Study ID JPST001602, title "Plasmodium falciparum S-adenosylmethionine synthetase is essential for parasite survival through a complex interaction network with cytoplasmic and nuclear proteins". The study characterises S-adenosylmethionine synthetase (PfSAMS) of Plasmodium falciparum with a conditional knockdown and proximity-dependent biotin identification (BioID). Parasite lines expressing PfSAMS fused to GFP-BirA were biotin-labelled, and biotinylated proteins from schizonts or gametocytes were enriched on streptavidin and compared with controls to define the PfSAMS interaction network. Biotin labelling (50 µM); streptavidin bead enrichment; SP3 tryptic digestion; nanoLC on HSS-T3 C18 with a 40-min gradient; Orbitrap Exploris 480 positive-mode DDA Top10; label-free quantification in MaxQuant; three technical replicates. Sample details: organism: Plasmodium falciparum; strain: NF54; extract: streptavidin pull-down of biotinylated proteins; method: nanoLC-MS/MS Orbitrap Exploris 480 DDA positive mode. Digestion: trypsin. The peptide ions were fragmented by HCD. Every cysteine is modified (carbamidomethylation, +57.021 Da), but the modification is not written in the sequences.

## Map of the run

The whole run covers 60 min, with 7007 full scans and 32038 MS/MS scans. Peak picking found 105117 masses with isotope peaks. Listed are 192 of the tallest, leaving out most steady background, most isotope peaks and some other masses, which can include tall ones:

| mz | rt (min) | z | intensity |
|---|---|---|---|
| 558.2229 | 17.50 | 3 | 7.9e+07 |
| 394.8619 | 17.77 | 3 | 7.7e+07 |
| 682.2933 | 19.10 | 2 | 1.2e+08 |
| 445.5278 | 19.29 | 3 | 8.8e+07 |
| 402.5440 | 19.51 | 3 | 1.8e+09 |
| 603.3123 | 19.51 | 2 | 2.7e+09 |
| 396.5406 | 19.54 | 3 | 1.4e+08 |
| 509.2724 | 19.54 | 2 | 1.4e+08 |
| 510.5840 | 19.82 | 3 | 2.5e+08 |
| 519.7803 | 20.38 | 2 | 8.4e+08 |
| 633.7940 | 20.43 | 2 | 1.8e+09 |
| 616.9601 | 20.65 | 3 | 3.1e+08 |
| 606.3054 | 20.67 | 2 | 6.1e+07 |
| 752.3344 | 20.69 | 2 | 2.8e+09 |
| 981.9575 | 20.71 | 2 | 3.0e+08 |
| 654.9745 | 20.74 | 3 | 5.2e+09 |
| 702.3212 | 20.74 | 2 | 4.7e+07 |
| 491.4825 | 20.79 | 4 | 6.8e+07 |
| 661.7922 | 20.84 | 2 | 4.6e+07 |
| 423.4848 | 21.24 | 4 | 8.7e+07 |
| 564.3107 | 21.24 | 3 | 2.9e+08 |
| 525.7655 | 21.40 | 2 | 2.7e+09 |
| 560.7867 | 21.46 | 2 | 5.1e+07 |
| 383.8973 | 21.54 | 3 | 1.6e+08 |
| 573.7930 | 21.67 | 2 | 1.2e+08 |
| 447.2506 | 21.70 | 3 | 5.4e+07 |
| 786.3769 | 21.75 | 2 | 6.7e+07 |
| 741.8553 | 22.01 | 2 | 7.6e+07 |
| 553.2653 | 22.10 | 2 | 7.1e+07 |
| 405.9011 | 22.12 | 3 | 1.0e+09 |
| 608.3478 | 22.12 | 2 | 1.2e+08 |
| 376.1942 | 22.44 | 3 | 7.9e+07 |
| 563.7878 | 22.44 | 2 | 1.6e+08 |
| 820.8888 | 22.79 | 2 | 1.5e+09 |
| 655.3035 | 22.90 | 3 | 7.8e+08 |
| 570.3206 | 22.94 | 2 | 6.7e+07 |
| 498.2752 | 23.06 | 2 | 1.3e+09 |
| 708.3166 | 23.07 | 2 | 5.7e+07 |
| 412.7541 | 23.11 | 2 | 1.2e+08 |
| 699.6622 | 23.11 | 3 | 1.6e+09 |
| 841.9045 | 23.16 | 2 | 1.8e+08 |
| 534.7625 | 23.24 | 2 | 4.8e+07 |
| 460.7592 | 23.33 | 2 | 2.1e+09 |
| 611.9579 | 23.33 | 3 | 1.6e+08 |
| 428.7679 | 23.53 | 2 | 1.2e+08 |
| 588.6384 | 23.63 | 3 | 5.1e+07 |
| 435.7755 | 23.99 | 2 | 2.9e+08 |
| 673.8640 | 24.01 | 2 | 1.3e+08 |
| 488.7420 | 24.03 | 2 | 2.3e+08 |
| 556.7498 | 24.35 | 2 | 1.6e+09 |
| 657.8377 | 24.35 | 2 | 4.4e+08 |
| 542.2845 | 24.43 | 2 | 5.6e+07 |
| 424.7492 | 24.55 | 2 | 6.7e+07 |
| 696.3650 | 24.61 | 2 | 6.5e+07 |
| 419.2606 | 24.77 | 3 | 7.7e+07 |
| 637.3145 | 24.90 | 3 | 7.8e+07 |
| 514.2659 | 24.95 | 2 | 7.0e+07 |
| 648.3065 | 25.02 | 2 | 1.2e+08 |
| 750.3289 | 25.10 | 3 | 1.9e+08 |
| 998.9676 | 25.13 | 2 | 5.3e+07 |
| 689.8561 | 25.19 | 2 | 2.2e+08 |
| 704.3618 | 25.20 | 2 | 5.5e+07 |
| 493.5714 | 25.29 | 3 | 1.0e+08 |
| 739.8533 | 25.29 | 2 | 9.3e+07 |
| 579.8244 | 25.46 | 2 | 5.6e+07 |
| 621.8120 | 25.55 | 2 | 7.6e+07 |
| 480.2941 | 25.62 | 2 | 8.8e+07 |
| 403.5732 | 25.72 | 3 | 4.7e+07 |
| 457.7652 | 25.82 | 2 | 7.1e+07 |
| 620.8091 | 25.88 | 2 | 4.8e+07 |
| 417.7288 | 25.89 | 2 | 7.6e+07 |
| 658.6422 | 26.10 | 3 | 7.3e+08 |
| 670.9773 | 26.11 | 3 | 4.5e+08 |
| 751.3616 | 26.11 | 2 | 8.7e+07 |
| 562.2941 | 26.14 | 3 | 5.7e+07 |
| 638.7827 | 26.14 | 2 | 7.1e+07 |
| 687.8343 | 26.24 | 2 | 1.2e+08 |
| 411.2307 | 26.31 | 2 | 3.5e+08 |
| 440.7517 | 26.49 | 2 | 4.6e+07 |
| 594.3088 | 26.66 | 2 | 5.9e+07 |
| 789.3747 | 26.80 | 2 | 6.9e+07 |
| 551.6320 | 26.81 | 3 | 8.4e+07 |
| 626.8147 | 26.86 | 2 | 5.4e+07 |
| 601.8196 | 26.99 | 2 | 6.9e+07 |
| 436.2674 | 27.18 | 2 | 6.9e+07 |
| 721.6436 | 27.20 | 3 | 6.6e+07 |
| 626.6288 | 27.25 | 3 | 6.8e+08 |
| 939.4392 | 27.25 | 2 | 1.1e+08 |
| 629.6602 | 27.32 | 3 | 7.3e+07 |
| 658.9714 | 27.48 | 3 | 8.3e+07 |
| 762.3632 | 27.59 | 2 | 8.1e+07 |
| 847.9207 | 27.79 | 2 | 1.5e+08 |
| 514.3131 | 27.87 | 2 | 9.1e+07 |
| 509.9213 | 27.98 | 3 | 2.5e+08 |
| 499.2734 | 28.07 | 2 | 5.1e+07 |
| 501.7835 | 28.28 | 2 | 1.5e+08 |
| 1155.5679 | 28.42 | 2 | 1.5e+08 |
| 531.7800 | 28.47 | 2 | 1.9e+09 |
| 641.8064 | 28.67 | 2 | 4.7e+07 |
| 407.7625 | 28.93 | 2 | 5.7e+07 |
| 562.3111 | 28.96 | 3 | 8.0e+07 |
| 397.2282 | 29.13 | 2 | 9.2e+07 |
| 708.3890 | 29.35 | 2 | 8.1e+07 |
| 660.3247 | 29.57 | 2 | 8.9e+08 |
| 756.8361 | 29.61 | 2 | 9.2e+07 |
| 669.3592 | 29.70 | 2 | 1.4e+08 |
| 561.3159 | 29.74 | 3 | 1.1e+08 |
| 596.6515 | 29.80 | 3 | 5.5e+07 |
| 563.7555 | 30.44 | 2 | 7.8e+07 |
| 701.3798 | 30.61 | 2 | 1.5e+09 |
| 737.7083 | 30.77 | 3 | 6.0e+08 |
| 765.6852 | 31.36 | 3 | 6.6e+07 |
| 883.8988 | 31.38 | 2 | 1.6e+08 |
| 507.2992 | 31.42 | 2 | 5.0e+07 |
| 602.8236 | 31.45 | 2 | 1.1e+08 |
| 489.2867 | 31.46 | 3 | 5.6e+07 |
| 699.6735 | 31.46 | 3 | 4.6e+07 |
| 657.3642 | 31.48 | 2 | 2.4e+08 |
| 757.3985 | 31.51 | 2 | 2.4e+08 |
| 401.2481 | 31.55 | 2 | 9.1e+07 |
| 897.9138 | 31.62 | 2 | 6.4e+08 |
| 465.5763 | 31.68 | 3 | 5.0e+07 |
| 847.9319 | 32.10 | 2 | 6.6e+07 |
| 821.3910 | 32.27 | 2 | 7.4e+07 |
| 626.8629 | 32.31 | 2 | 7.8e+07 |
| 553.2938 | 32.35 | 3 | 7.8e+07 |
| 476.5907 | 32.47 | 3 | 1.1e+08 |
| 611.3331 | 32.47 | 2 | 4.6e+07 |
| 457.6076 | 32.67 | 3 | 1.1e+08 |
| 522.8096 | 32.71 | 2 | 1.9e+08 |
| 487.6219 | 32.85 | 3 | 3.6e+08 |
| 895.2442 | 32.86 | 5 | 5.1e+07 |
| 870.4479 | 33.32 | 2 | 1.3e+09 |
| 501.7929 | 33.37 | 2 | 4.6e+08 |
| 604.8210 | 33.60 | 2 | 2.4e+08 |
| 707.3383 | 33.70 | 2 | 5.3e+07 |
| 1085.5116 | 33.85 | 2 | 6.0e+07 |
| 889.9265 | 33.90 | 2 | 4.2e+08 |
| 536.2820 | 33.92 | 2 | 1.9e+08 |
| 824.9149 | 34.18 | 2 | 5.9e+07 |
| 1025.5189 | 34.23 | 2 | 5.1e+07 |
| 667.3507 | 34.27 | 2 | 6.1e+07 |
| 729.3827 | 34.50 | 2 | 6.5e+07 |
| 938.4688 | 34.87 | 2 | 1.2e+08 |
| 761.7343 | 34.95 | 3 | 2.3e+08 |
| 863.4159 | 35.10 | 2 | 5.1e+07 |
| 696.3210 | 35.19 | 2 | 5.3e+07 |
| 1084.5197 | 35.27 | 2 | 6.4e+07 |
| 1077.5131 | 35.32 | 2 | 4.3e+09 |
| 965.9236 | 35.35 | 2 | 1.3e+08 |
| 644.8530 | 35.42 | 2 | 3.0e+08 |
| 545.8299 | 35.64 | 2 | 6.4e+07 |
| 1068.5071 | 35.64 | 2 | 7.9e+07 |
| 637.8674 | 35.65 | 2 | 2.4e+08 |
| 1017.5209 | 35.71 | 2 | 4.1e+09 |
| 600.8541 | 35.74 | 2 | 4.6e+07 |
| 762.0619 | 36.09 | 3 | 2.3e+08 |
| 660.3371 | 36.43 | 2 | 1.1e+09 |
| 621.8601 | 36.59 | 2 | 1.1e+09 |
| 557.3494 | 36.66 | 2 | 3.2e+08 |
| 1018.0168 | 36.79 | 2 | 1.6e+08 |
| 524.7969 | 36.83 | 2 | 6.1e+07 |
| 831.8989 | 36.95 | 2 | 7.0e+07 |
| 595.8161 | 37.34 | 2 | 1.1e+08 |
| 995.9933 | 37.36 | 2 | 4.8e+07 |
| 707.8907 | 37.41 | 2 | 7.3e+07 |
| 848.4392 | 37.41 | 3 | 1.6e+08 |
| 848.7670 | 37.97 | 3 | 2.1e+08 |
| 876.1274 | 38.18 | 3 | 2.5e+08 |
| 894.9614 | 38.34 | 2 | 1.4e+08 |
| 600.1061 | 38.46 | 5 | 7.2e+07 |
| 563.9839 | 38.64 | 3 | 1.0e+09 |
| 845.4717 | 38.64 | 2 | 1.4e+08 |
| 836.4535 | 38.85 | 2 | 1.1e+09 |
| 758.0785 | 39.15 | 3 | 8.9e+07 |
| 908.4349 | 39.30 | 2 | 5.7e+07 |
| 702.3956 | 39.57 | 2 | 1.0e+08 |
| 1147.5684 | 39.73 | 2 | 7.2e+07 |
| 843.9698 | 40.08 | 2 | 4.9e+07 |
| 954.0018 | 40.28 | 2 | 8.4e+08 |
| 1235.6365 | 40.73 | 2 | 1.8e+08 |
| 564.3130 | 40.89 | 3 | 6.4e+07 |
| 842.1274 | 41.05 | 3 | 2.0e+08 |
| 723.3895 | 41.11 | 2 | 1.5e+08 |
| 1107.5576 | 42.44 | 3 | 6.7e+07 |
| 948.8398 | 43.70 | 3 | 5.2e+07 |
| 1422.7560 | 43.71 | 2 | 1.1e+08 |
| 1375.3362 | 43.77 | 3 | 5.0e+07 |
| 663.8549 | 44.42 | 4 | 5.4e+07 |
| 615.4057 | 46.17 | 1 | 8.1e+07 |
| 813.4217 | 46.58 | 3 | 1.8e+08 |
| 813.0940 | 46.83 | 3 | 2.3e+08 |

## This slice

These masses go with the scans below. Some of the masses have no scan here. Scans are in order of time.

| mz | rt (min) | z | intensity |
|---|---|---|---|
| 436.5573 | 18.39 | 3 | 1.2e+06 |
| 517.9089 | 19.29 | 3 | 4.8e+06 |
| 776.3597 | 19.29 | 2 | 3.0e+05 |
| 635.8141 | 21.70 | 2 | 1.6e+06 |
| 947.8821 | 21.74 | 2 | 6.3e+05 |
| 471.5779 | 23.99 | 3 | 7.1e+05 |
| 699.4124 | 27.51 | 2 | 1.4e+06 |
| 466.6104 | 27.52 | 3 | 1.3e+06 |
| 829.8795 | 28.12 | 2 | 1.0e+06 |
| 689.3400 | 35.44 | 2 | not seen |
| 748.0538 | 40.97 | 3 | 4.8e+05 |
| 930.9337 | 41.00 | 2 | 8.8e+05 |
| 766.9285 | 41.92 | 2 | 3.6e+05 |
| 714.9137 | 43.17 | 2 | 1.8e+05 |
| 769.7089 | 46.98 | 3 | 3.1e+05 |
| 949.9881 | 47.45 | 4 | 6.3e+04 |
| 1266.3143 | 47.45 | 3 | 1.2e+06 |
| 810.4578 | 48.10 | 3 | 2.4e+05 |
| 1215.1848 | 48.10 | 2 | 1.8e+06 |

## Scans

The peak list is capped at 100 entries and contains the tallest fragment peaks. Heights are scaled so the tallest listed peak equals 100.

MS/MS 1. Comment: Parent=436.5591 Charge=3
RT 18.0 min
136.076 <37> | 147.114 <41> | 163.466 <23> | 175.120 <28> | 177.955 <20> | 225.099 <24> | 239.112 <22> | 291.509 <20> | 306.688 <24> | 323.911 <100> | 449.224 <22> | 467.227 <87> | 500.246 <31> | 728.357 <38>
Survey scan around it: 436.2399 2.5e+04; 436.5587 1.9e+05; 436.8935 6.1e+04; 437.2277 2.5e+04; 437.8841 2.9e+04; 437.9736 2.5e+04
Ranked matches:
1) HTDLIEVSHEK - 99%
Explained peaks: y1 (147.114); int SH (225.099); b2 (239.112); b4 (467.227); y4 (500.246); y6 (728.357)

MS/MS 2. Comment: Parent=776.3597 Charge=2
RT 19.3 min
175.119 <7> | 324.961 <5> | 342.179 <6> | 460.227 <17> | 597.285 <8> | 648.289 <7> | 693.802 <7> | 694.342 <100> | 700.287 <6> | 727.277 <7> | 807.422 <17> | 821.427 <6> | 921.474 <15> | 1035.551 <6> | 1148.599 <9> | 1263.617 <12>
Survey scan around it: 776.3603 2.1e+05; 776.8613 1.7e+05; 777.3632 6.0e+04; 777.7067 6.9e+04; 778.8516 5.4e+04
Ranked matches:
1) GACDGGLNIPHGNNR - 99%
Explained peaks: y1 (175.119); int GGLN (342.179); y4 (460.227); y5 (597.285); y6 (694.342); b8-H2O (727.277); y7 (807.422); y8 (921.474); y11 (1148.599); y12 (1263.617)

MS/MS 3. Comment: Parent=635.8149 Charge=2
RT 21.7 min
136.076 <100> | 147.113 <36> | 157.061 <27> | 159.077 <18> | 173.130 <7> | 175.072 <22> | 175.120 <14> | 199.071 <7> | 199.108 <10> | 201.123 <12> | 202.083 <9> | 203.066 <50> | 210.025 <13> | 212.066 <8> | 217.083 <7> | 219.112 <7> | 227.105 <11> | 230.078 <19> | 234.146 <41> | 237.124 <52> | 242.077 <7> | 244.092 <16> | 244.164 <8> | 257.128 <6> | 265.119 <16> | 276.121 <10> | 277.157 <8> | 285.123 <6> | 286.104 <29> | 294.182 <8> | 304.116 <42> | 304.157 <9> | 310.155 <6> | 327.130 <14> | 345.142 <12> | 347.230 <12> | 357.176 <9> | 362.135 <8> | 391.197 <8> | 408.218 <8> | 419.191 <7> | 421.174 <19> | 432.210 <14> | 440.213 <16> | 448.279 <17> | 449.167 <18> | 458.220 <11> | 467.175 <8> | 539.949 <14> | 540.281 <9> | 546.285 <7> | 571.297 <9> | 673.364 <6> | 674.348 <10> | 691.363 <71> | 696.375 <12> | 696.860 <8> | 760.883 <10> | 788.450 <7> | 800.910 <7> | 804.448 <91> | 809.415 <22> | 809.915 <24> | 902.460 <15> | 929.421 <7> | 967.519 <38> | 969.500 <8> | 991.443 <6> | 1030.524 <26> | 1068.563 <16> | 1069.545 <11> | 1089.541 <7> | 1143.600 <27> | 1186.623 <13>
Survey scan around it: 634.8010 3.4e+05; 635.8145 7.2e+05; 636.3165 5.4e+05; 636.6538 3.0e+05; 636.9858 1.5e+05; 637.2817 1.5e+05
Ranked matches:
1) SDTYINETISK - 99%
Explained peaks: imm Y (136.076); y1 (147.113); int IS-CO (173.130); a2 (175.072); int DT-H2O (199.071); int IS (201.123); b2 (203.066); int DT (217.083); y2 (234.146); int TY-CO (237.124); int NE (244.092); int TY (265.119); a3 (276.121); int YI (277.157); b3-H2O (286.104); b3 (304.116); int NET-H2O (327.130); int NET (345.142); y3 (347.230); int INE (357.176); int YIN (391.197); y4 (448.279); b4-H2O (449.167); b4 (467.175); y6-H2O (673.364); y6 (691.363); y7 (804.448); y8 (967.519); y9 (1068.563)

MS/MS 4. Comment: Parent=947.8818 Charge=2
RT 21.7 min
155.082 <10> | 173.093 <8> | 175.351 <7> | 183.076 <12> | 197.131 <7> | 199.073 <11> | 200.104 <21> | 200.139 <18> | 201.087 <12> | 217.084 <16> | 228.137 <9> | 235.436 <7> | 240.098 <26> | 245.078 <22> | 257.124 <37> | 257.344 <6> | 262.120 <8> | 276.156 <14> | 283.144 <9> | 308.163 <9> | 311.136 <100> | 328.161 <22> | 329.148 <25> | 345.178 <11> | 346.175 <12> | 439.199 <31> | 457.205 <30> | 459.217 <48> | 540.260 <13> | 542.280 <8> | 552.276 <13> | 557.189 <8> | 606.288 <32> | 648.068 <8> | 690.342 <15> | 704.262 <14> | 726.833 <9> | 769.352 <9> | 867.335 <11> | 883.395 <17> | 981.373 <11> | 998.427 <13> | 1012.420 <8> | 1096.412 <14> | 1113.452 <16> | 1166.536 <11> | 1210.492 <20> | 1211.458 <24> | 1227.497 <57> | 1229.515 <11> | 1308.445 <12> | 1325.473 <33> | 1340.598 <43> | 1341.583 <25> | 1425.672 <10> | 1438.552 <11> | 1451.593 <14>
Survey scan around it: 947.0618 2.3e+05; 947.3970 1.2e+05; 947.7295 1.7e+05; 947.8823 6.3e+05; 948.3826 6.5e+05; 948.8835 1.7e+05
Ranked matches:
1) EAQQINDDNYFNS[Phospho]EK - 99%
Explained peaks: a2 (173.093); b2-H2O (183.076); int AQ (200.104); int IN-CO (200.139); b2 (201.087); int IN (228.137); int QQ (257.124); int FN (262.120); y2 (276.156); b3-H2O (311.136); int AQQ (328.161); b3 (329.148); y3-H3PO4 (345.178); b4-H2O (439.199); b4 (457.205); y4-H3PO4 (459.217); b5-H2O (552.276); y4 (557.189); y5-H3PO4 (606.288); y5 (704.262); y6-H3PO4 (769.352); y6 (867.335); y7-H3PO4 (883.395); y7 (981.373); y8-H3PO4 (998.427); y8 (1096.412); y9-H3PO4 (1113.452); y10-H3PO4 (1227.497); y10-NH3 (1308.445); y10 (1325.473); y11 (1438.552)

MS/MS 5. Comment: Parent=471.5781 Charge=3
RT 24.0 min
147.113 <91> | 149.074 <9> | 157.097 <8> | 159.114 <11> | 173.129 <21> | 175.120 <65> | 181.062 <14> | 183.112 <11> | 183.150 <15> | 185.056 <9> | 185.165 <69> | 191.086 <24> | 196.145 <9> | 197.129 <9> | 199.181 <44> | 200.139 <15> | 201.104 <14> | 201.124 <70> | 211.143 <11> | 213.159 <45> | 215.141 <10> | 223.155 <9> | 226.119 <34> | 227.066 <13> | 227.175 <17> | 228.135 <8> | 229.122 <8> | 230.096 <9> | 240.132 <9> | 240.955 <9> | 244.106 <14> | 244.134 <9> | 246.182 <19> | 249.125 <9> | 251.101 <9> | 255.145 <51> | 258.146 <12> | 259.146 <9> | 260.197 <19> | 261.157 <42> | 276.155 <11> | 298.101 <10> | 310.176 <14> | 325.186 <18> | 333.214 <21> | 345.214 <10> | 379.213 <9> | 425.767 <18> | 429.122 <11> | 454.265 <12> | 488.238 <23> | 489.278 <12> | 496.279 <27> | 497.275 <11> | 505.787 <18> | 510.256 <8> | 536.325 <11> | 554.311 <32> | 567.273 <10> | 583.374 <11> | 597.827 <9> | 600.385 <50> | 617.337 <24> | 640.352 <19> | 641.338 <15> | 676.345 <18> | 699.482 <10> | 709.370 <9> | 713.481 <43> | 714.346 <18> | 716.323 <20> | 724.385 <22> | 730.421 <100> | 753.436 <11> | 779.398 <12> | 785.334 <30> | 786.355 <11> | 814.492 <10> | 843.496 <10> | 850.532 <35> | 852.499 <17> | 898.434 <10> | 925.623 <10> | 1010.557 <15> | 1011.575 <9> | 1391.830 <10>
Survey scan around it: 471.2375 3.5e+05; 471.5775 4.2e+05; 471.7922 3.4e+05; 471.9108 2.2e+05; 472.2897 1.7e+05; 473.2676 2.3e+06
Ranked matches:
1) MSSPCHIQIIAR - 99%
Explained peaks: y1 (175.120); a2 (191.086); y7(2+) (425.767); y8-NH3(2+) (497.275); y8(2+) (505.787); y9(2+) (554.311); y10(2+) (597.827); y5 (600.385); y11(2+) (641.338); y7 (850.532); y8 (1010.557)

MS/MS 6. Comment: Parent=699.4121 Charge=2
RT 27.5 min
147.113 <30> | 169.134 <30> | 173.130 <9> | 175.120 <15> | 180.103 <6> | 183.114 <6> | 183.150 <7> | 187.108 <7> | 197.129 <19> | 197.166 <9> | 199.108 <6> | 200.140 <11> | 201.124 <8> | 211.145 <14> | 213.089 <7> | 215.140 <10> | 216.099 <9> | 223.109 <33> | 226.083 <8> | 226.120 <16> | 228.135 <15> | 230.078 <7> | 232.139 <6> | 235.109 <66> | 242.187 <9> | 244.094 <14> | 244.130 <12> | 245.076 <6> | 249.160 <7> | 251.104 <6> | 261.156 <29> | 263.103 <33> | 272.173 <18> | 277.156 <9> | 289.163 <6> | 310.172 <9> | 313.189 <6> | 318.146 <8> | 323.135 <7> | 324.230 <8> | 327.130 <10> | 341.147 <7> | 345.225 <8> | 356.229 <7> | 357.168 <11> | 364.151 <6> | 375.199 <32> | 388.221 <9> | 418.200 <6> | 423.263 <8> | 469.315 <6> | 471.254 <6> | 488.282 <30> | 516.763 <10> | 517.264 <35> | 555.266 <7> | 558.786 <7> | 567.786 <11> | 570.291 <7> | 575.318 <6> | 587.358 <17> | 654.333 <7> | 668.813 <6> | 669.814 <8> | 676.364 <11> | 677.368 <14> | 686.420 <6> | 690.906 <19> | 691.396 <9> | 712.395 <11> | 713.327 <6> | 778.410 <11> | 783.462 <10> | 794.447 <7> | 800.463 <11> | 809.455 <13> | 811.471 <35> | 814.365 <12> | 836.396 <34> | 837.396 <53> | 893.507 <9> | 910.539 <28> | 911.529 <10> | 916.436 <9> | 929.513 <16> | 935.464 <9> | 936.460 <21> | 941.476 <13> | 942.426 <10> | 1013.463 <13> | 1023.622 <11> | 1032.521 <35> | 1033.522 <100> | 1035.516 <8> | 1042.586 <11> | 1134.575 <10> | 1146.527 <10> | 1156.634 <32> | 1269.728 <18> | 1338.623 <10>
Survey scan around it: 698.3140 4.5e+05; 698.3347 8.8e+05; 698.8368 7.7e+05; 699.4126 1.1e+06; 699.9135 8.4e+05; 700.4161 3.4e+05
Ranked matches:
1) KLNLENVVLNNK - 99%
Explained peaks: y1 (147.113); b2 (242.187); y2-NH3 (244.130); y2 (261.156); int NVV (313.189); b3 (356.229); y3 (375.199); b4 (469.315); y4-NH3 (471.254); y4 (488.282); y5 (587.358); y6 (686.420); precursor-NH3(2+) (690.906); b6 (712.395); b7-NH3 (794.447); y7 (800.463); b7 (811.471); b8-NH3 (893.507); b8 (910.539); y8 (929.513); b9 (1023.622); y9 (1042.586); y10 (1156.634); y11 (1269.728)

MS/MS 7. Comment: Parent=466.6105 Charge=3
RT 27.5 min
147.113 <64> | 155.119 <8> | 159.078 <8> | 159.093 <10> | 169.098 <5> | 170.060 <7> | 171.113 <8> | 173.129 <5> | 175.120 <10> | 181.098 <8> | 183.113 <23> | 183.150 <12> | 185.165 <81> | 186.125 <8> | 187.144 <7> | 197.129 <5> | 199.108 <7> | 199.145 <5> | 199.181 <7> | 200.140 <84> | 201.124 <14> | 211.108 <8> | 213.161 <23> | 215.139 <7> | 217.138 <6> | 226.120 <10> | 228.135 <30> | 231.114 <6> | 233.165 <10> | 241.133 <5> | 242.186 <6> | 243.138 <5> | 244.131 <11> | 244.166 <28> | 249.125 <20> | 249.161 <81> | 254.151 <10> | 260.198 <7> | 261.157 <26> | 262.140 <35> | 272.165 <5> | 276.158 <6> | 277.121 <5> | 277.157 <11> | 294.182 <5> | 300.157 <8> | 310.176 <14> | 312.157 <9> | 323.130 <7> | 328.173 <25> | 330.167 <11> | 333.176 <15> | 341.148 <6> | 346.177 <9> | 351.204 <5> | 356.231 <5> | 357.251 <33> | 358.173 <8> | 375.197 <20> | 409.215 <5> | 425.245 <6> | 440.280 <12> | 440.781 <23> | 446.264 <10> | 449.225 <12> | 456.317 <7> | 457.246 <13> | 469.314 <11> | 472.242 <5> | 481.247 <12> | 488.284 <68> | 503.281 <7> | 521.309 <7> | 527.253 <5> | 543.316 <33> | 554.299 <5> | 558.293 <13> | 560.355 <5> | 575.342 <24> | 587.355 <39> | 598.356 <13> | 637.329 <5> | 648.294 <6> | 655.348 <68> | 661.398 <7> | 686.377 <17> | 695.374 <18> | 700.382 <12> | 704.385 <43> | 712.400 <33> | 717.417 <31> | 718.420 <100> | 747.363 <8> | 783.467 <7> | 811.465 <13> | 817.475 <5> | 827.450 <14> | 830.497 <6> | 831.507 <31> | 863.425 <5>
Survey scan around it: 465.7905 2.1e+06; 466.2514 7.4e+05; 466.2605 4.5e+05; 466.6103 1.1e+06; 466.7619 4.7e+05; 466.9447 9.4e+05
Same neutral mass as scan 6, at another charge and at about the same time. Recurring here: that scan's b4, b6, b7, y1, y2, y3, y4 and y5.
Ranked matches:
1) KLNLENVVLNNK - 99%
Explained peaks: y1 (147.113); b2 (242.186); y2-NH3 (244.131); y2 (261.157); y5(2+) (294.182); b3 (356.231); y3-NH3 (358.173); y3 (375.197); b4 (469.314); y4 (488.284); y5 (587.355); b5 (598.356); b6-NH3 (695.374); b6 (712.400); b7 (811.465)
Another precursor seems to contribute: VLGTILGEK (2+, m/z 465.29): b2 (213.161); y2 (276.158); y3 (333.176); y4 (446.264); y7 (717.417); b8 (783.467); y8 (830.497)

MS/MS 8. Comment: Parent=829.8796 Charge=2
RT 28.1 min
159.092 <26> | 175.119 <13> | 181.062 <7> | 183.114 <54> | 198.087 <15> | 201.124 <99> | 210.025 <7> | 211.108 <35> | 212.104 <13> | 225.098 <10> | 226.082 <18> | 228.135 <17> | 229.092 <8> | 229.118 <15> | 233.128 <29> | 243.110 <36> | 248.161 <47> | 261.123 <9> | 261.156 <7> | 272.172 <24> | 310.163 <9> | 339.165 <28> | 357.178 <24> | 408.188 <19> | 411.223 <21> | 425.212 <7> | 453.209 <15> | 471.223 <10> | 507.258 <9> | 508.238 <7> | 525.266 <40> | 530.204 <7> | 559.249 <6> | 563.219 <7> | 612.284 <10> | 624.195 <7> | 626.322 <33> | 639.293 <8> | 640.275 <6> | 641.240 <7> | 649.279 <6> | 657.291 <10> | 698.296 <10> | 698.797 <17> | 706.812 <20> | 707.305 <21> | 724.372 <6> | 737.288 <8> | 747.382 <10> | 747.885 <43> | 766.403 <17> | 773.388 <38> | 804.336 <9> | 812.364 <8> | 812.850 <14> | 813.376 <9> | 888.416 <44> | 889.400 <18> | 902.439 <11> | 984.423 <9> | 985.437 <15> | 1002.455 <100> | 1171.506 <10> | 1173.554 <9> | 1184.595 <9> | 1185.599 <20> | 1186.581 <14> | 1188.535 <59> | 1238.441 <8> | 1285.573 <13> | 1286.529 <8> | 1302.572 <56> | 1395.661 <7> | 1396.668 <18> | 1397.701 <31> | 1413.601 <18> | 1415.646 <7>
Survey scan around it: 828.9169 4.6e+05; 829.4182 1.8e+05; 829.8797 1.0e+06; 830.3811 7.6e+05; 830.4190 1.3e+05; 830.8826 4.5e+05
Ranked matches:
1) EVQNWNDFTNYTK - 99%
Explained peaks: imm W (159.092); a2 (201.124); b2-H2O (211.108); int VQ (228.135); b2 (229.118); int QN (243.110); y2 (248.161); b3-H2O (339.165); b3 (357.178); y3 (411.223); b4-H2O (453.209); b4 (471.223); y4-H2O (507.258); y4-NH3 (508.238); y4 (525.266); int NWND (530.204); y5 (626.322); b5-H2O (639.293); b5-NH3 (640.275); b5 (657.291); y11-H2O(2+) (706.812); y11-NH3(2+) (707.305); y6 (773.388); y7 (888.416); y8-H2O (984.423); y8-NH3 (985.437); y8 (1002.455); y9-NH3 (1171.506); y9 (1188.535); y10-NH3 (1285.573); y10 (1302.572); y11-NH3 (1413.601)

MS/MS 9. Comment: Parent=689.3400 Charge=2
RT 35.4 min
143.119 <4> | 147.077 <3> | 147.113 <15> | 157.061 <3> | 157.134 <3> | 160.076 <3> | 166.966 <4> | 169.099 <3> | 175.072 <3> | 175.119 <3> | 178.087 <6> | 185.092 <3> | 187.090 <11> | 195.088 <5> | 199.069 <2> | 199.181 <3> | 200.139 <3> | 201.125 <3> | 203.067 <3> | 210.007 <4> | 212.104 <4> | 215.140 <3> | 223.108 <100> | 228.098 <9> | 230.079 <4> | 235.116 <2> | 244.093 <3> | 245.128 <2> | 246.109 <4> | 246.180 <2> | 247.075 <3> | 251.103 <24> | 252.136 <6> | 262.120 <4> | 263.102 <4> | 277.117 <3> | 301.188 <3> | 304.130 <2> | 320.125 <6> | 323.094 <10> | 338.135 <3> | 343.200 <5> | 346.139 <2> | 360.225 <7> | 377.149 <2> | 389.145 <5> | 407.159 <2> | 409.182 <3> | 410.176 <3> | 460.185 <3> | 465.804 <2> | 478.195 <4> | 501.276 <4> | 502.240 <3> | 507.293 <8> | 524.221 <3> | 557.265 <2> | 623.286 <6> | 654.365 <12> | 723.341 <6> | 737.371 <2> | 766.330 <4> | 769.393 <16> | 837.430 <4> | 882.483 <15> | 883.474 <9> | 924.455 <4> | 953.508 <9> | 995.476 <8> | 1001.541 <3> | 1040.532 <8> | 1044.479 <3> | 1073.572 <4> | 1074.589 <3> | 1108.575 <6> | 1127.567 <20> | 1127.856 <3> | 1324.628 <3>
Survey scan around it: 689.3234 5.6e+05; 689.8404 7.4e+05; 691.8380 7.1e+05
Ranked matches:
1) SYSSAIDFFNVK - 99%
Explained peaks: int SS-CO (147.077); y1 (147.113); int SS-H2O (157.061); int SS (175.072); a2 (223.108); int SSA-H2O (228.098); int SSA (246.109); y2 (246.180); b2 (251.103); int FN (262.120); int DF (263.102); b3-H2O (320.125); b3 (338.135); y3-NH3 (343.200); y3 (360.225); b4-H2O (407.159); b5-H2O (478.195); y4 (507.293); y5 (654.365); y6 (769.393); y7 (882.483); y8 (953.508); y9 (1040.532); y10 (1127.567)

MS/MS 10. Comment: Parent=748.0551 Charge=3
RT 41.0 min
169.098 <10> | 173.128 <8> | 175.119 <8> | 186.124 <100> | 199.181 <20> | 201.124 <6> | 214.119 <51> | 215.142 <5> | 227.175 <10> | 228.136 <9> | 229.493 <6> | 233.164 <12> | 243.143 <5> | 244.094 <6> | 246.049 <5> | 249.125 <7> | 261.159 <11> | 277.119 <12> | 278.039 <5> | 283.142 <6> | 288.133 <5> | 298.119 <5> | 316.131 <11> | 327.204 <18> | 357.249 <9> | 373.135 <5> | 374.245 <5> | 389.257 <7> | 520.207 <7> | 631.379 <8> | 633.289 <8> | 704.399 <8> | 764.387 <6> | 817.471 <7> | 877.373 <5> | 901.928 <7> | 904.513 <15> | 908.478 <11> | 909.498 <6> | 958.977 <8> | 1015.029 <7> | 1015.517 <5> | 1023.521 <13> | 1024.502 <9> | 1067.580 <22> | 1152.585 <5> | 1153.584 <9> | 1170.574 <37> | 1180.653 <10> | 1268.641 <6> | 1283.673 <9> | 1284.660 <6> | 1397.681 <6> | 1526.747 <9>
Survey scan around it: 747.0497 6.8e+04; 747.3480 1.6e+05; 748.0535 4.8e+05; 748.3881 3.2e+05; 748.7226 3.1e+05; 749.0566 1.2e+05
Ranked matches:
1) NVILFEENIFDNYLENKK - 99%
Explained peaks: a2 (186.124); int IL-CO (199.181); b2 (214.119); int IL (227.175); int NI (228.136); int LF-CO (233.164); int EN (244.094); int FE-CO (249.125); int LF (261.159); int FE (277.119); b3 (327.204); int EEN (373.135); int ILF (374.245); y3 (389.257); int FEEN (520.207); y5 (631.379); y14(2+) (901.928); y7 (908.478); y16(2+) (1015.029); y8 (1023.521); y9-H2O (1152.585); y9 (1170.574); y10 (1283.673); y11 (1397.681); y12 (1526.747)

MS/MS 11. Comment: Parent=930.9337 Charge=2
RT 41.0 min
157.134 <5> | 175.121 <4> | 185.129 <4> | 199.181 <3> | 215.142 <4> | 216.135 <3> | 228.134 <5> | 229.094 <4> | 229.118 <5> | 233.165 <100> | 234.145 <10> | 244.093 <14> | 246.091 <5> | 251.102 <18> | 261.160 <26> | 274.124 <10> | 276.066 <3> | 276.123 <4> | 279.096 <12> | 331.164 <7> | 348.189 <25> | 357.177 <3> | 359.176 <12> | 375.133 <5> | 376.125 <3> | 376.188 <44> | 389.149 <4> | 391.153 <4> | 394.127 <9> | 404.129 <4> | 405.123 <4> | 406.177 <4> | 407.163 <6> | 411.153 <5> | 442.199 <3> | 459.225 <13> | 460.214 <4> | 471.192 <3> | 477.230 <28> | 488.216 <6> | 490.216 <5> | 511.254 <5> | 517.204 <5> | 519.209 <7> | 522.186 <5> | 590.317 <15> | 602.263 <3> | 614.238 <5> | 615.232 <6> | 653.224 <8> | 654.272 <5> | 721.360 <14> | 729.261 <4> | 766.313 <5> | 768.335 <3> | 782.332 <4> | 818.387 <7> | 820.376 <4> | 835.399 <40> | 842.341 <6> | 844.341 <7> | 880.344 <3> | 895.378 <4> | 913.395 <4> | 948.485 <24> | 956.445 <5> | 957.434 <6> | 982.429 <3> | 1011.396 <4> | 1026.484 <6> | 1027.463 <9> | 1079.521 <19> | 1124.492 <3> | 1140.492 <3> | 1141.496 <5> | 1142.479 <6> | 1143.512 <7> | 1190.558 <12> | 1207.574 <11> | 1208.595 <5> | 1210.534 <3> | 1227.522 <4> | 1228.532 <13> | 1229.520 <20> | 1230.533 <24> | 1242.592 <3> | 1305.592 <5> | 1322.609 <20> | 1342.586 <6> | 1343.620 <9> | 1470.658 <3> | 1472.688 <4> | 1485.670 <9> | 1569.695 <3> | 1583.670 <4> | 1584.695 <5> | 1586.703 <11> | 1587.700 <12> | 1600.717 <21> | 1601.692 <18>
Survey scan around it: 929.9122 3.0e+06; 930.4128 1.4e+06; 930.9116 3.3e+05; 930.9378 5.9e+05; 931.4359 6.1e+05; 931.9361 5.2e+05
Ranked matches:
1) FIDYDQMINMIENSK - 99%
Explained peaks: y2-H2O (216.135); int IN (228.134); int ID (229.118); a2 (233.165); y2 (234.145); int DQ (244.093); int NM (246.091); int DY-CO (251.102); b2 (261.160); int DY (279.096); y3-NH3 (331.164); y3 (348.189); int IEN (357.177); int MIN (359.176); int DQM (375.133); b3 (376.188); int DYD (394.127); y4-H2O (459.225); y4 (477.230); int DQMI (488.216); int MINM (490.216); int DYDQ (522.186); y5 (590.317); b5 (654.272); y6 (721.360); b6 (782.332); y7-NH3 (818.387); y7 (835.399); b7-H2O (895.378); y8 (948.485); y9 (1079.521); b9 (1140.492); b9 M+1 (1141.496); y10-NH3 (1190.558); y10 (1207.574); y11-NH3 (1305.592); y11 (1322.609); y12 (1485.670); y13-NH3 (1583.670); y13 (1600.717)

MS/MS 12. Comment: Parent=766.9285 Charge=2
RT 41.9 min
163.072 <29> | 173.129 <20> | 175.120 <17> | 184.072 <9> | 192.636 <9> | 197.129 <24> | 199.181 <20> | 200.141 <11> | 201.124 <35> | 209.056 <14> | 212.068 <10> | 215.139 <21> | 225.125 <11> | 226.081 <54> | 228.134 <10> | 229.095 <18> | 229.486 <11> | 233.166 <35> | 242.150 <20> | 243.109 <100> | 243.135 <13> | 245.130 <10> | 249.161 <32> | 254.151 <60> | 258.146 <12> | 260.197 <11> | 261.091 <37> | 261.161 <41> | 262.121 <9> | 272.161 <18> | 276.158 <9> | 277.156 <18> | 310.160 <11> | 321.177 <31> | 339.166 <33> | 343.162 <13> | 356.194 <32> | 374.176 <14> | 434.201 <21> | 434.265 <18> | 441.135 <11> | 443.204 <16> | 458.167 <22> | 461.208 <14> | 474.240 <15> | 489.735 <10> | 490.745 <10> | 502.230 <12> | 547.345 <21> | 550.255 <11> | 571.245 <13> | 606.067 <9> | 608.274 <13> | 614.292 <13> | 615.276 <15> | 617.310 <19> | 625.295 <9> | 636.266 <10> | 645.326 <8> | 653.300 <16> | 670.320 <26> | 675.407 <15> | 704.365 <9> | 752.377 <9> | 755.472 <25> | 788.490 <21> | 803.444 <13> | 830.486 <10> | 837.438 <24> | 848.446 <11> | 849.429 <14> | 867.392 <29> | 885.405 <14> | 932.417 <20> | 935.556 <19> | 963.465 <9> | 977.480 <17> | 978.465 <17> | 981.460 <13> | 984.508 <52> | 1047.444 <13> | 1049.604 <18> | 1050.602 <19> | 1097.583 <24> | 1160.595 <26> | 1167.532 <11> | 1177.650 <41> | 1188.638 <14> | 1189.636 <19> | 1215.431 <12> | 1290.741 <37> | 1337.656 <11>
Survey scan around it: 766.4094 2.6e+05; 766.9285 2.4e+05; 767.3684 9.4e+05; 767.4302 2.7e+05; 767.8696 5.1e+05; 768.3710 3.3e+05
Ranked matches:
1) NQIQNFLQIISSK - 99%
Explained peaks: b2-NH3 (226.081); b2 (243.109); y3 (321.177); b3-NH3 (339.166); b3 (356.194); y4 (434.265); y5 (547.345); y6 (675.407); y7 (788.490); y8 (935.556); y9 (1049.604); y9 M+1 (1050.602); y10 (1177.650); y11 (1290.741)

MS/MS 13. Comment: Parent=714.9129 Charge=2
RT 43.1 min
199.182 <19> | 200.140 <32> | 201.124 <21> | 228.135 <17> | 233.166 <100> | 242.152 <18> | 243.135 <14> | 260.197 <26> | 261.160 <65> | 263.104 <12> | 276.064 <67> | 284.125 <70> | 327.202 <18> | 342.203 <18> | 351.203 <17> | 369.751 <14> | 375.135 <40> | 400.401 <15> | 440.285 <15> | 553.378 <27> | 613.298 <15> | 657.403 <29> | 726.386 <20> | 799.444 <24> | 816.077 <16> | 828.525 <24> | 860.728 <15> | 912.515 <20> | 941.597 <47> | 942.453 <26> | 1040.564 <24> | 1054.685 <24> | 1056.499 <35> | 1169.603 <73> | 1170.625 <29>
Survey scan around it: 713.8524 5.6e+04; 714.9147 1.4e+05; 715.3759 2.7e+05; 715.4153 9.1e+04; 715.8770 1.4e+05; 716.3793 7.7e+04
Ranked matches:
1) DCVILLNVLIEK - 99%
Explained peaks: b2 (276.064); int LNV (327.202); b3 (375.135); int LLNV (440.285); y11(2+) (657.403); y7 (828.525); y8 (941.597); b9 (1040.564); y9 (1054.685)
Another precursor seems to contribute: LFLNTDIFDGFK (2+, m/z 715.37): b2 (261.160); y3 (351.203); y5 (613.298); y6 (726.386); y8 (942.453); y9 (1056.499)

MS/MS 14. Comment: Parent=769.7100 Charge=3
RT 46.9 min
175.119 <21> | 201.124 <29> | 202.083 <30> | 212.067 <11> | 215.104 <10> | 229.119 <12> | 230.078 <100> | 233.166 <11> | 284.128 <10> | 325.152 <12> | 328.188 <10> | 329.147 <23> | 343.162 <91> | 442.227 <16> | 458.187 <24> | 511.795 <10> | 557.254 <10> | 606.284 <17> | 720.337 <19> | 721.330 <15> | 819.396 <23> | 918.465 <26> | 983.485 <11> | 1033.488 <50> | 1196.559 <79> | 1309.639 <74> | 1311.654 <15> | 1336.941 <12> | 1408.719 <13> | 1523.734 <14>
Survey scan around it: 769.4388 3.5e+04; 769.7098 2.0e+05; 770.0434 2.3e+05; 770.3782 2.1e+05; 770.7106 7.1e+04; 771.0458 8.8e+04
Ranked matches:
1) NDLVDINDVLYDVVNMYHR - 99%
Explained peaks: y1 (175.119); int DL-CO (201.124); a2 (202.083); b2-H2O (212.067); int VD (215.104); int DL (229.119); b2 (230.078); b3-H2O (325.152); int DLV (328.188); int NDV (329.147); b3 (343.162); b4 (442.227); int DIND (458.187); b5 (557.254); y4 (606.284); y5 (720.337); y6 (819.396); y7 (918.465); y8 (1033.488); y9 (1196.559); y10 (1309.639); y11 (1408.719); y12 (1523.734)

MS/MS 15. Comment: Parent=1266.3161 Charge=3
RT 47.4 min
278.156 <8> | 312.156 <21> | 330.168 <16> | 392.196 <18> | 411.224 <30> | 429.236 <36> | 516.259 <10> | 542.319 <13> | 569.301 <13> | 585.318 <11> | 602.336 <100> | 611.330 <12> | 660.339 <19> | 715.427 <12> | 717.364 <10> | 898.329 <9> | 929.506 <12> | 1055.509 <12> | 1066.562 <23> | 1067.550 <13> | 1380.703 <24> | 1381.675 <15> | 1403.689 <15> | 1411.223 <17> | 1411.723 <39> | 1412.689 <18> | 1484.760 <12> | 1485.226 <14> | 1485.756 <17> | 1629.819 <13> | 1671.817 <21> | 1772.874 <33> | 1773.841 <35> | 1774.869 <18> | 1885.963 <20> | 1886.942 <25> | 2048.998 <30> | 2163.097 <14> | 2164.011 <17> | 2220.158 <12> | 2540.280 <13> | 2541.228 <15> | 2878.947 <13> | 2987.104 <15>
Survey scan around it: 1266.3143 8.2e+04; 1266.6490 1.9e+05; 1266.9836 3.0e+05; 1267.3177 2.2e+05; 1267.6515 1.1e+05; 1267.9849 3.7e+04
Ranked matches:
1) VIDTLSAEFPALTNYLYLTYQGQEHDVLPLNMK - 99%
Explained peaks: y2 (278.156); int IDT-H2O (312.156); int IDT (330.168); y3 (392.196); b4-H2O (411.224); b4 (429.236); b5 (542.319); y5-NH3 (585.318); y5 (602.336); b6-H2O (611.330); int PALTNY (660.339); y6 (715.427); y8 (929.506); y9 (1066.562); y12 (1380.703); y24(2+) (1411.223); y24(2+) M+1 (1411.723); y25(2+) (1484.760); y14 (1671.817); y15 (1772.874); y16 (1885.963); y17 (2048.998); y21 (2540.280)

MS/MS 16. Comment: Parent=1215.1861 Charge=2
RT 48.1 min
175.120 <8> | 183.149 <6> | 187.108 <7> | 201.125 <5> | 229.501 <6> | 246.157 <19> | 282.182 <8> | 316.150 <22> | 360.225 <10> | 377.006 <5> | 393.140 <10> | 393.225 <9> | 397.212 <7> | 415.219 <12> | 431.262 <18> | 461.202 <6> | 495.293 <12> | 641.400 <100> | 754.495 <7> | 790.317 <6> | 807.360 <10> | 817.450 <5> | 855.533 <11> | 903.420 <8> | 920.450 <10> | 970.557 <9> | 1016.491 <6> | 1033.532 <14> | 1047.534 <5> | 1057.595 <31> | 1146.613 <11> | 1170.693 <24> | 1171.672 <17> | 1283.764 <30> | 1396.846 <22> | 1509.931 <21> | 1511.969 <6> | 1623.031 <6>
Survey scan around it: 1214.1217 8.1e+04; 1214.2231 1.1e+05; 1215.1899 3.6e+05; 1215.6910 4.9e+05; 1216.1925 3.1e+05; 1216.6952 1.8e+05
Ranked matches:
1) SVEVYNDILLLLSDTIPIANVK - 99%
Explained peaks: b2 (187.108); int LS (201.125); int PIA (282.182); b3 (316.150); y3 (360.225); int YND (393.140); b4-H2O (397.212); b4 (415.219); y4 (431.262); int PIANV (495.293); y6 (641.400); y7 (754.495); b7-NH3 (790.317); b7 (807.360); y8 (855.533); b8-NH3 (903.420); b8 (920.450); y9 (970.557); b9-NH3 (1016.491); b9 (1033.532); y10 (1057.595); b10 (1146.613); y11 (1170.693); y21(2+) (1171.672); y12 (1283.764); y13 (1396.846); y14 (1509.931); y15 (1623.031)

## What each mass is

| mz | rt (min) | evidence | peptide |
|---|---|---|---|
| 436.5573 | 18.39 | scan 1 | HTDLIEVSHEK |
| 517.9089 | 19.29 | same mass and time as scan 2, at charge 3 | GACDGGLNIPHGNNR |
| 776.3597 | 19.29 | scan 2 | GACDGGLNIPHGNNR |
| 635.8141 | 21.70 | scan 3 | SDTYINETISK |
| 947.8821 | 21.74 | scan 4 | EAQQINDDNYFNS[Phospho]EK |
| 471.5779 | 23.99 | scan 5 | MSSPCHIQIIAR |
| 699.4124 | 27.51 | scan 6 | KLNLENVVLNNK |
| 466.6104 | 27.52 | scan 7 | KLNLENVVLNNK |
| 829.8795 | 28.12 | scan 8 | EVQNWNDFTNYTK |
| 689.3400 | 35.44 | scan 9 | SYSSAIDFFNVK |
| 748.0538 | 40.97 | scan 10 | NVILFEENIFDNYLENKK |
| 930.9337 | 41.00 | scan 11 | FIDYDQMINMIENSK |
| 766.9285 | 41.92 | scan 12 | NQIQNFLQIISSK |
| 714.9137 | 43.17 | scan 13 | DCVILLNVLIEK |
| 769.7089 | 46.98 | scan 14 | NDLVDINDVLYDVVNMYHR |
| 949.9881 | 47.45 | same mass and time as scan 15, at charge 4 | VIDTLSAEFPALTNYLYLTYQGQEHDVLPLNMK |
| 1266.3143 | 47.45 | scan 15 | VIDTLSAEFPALTNYLYLTYQGQEHDVLPLNMK |
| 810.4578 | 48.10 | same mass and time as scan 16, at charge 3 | SVEVYNDILLLLSDTIPIANVK |
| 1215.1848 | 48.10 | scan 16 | SVEVYNDILLLLSDTIPIANVK |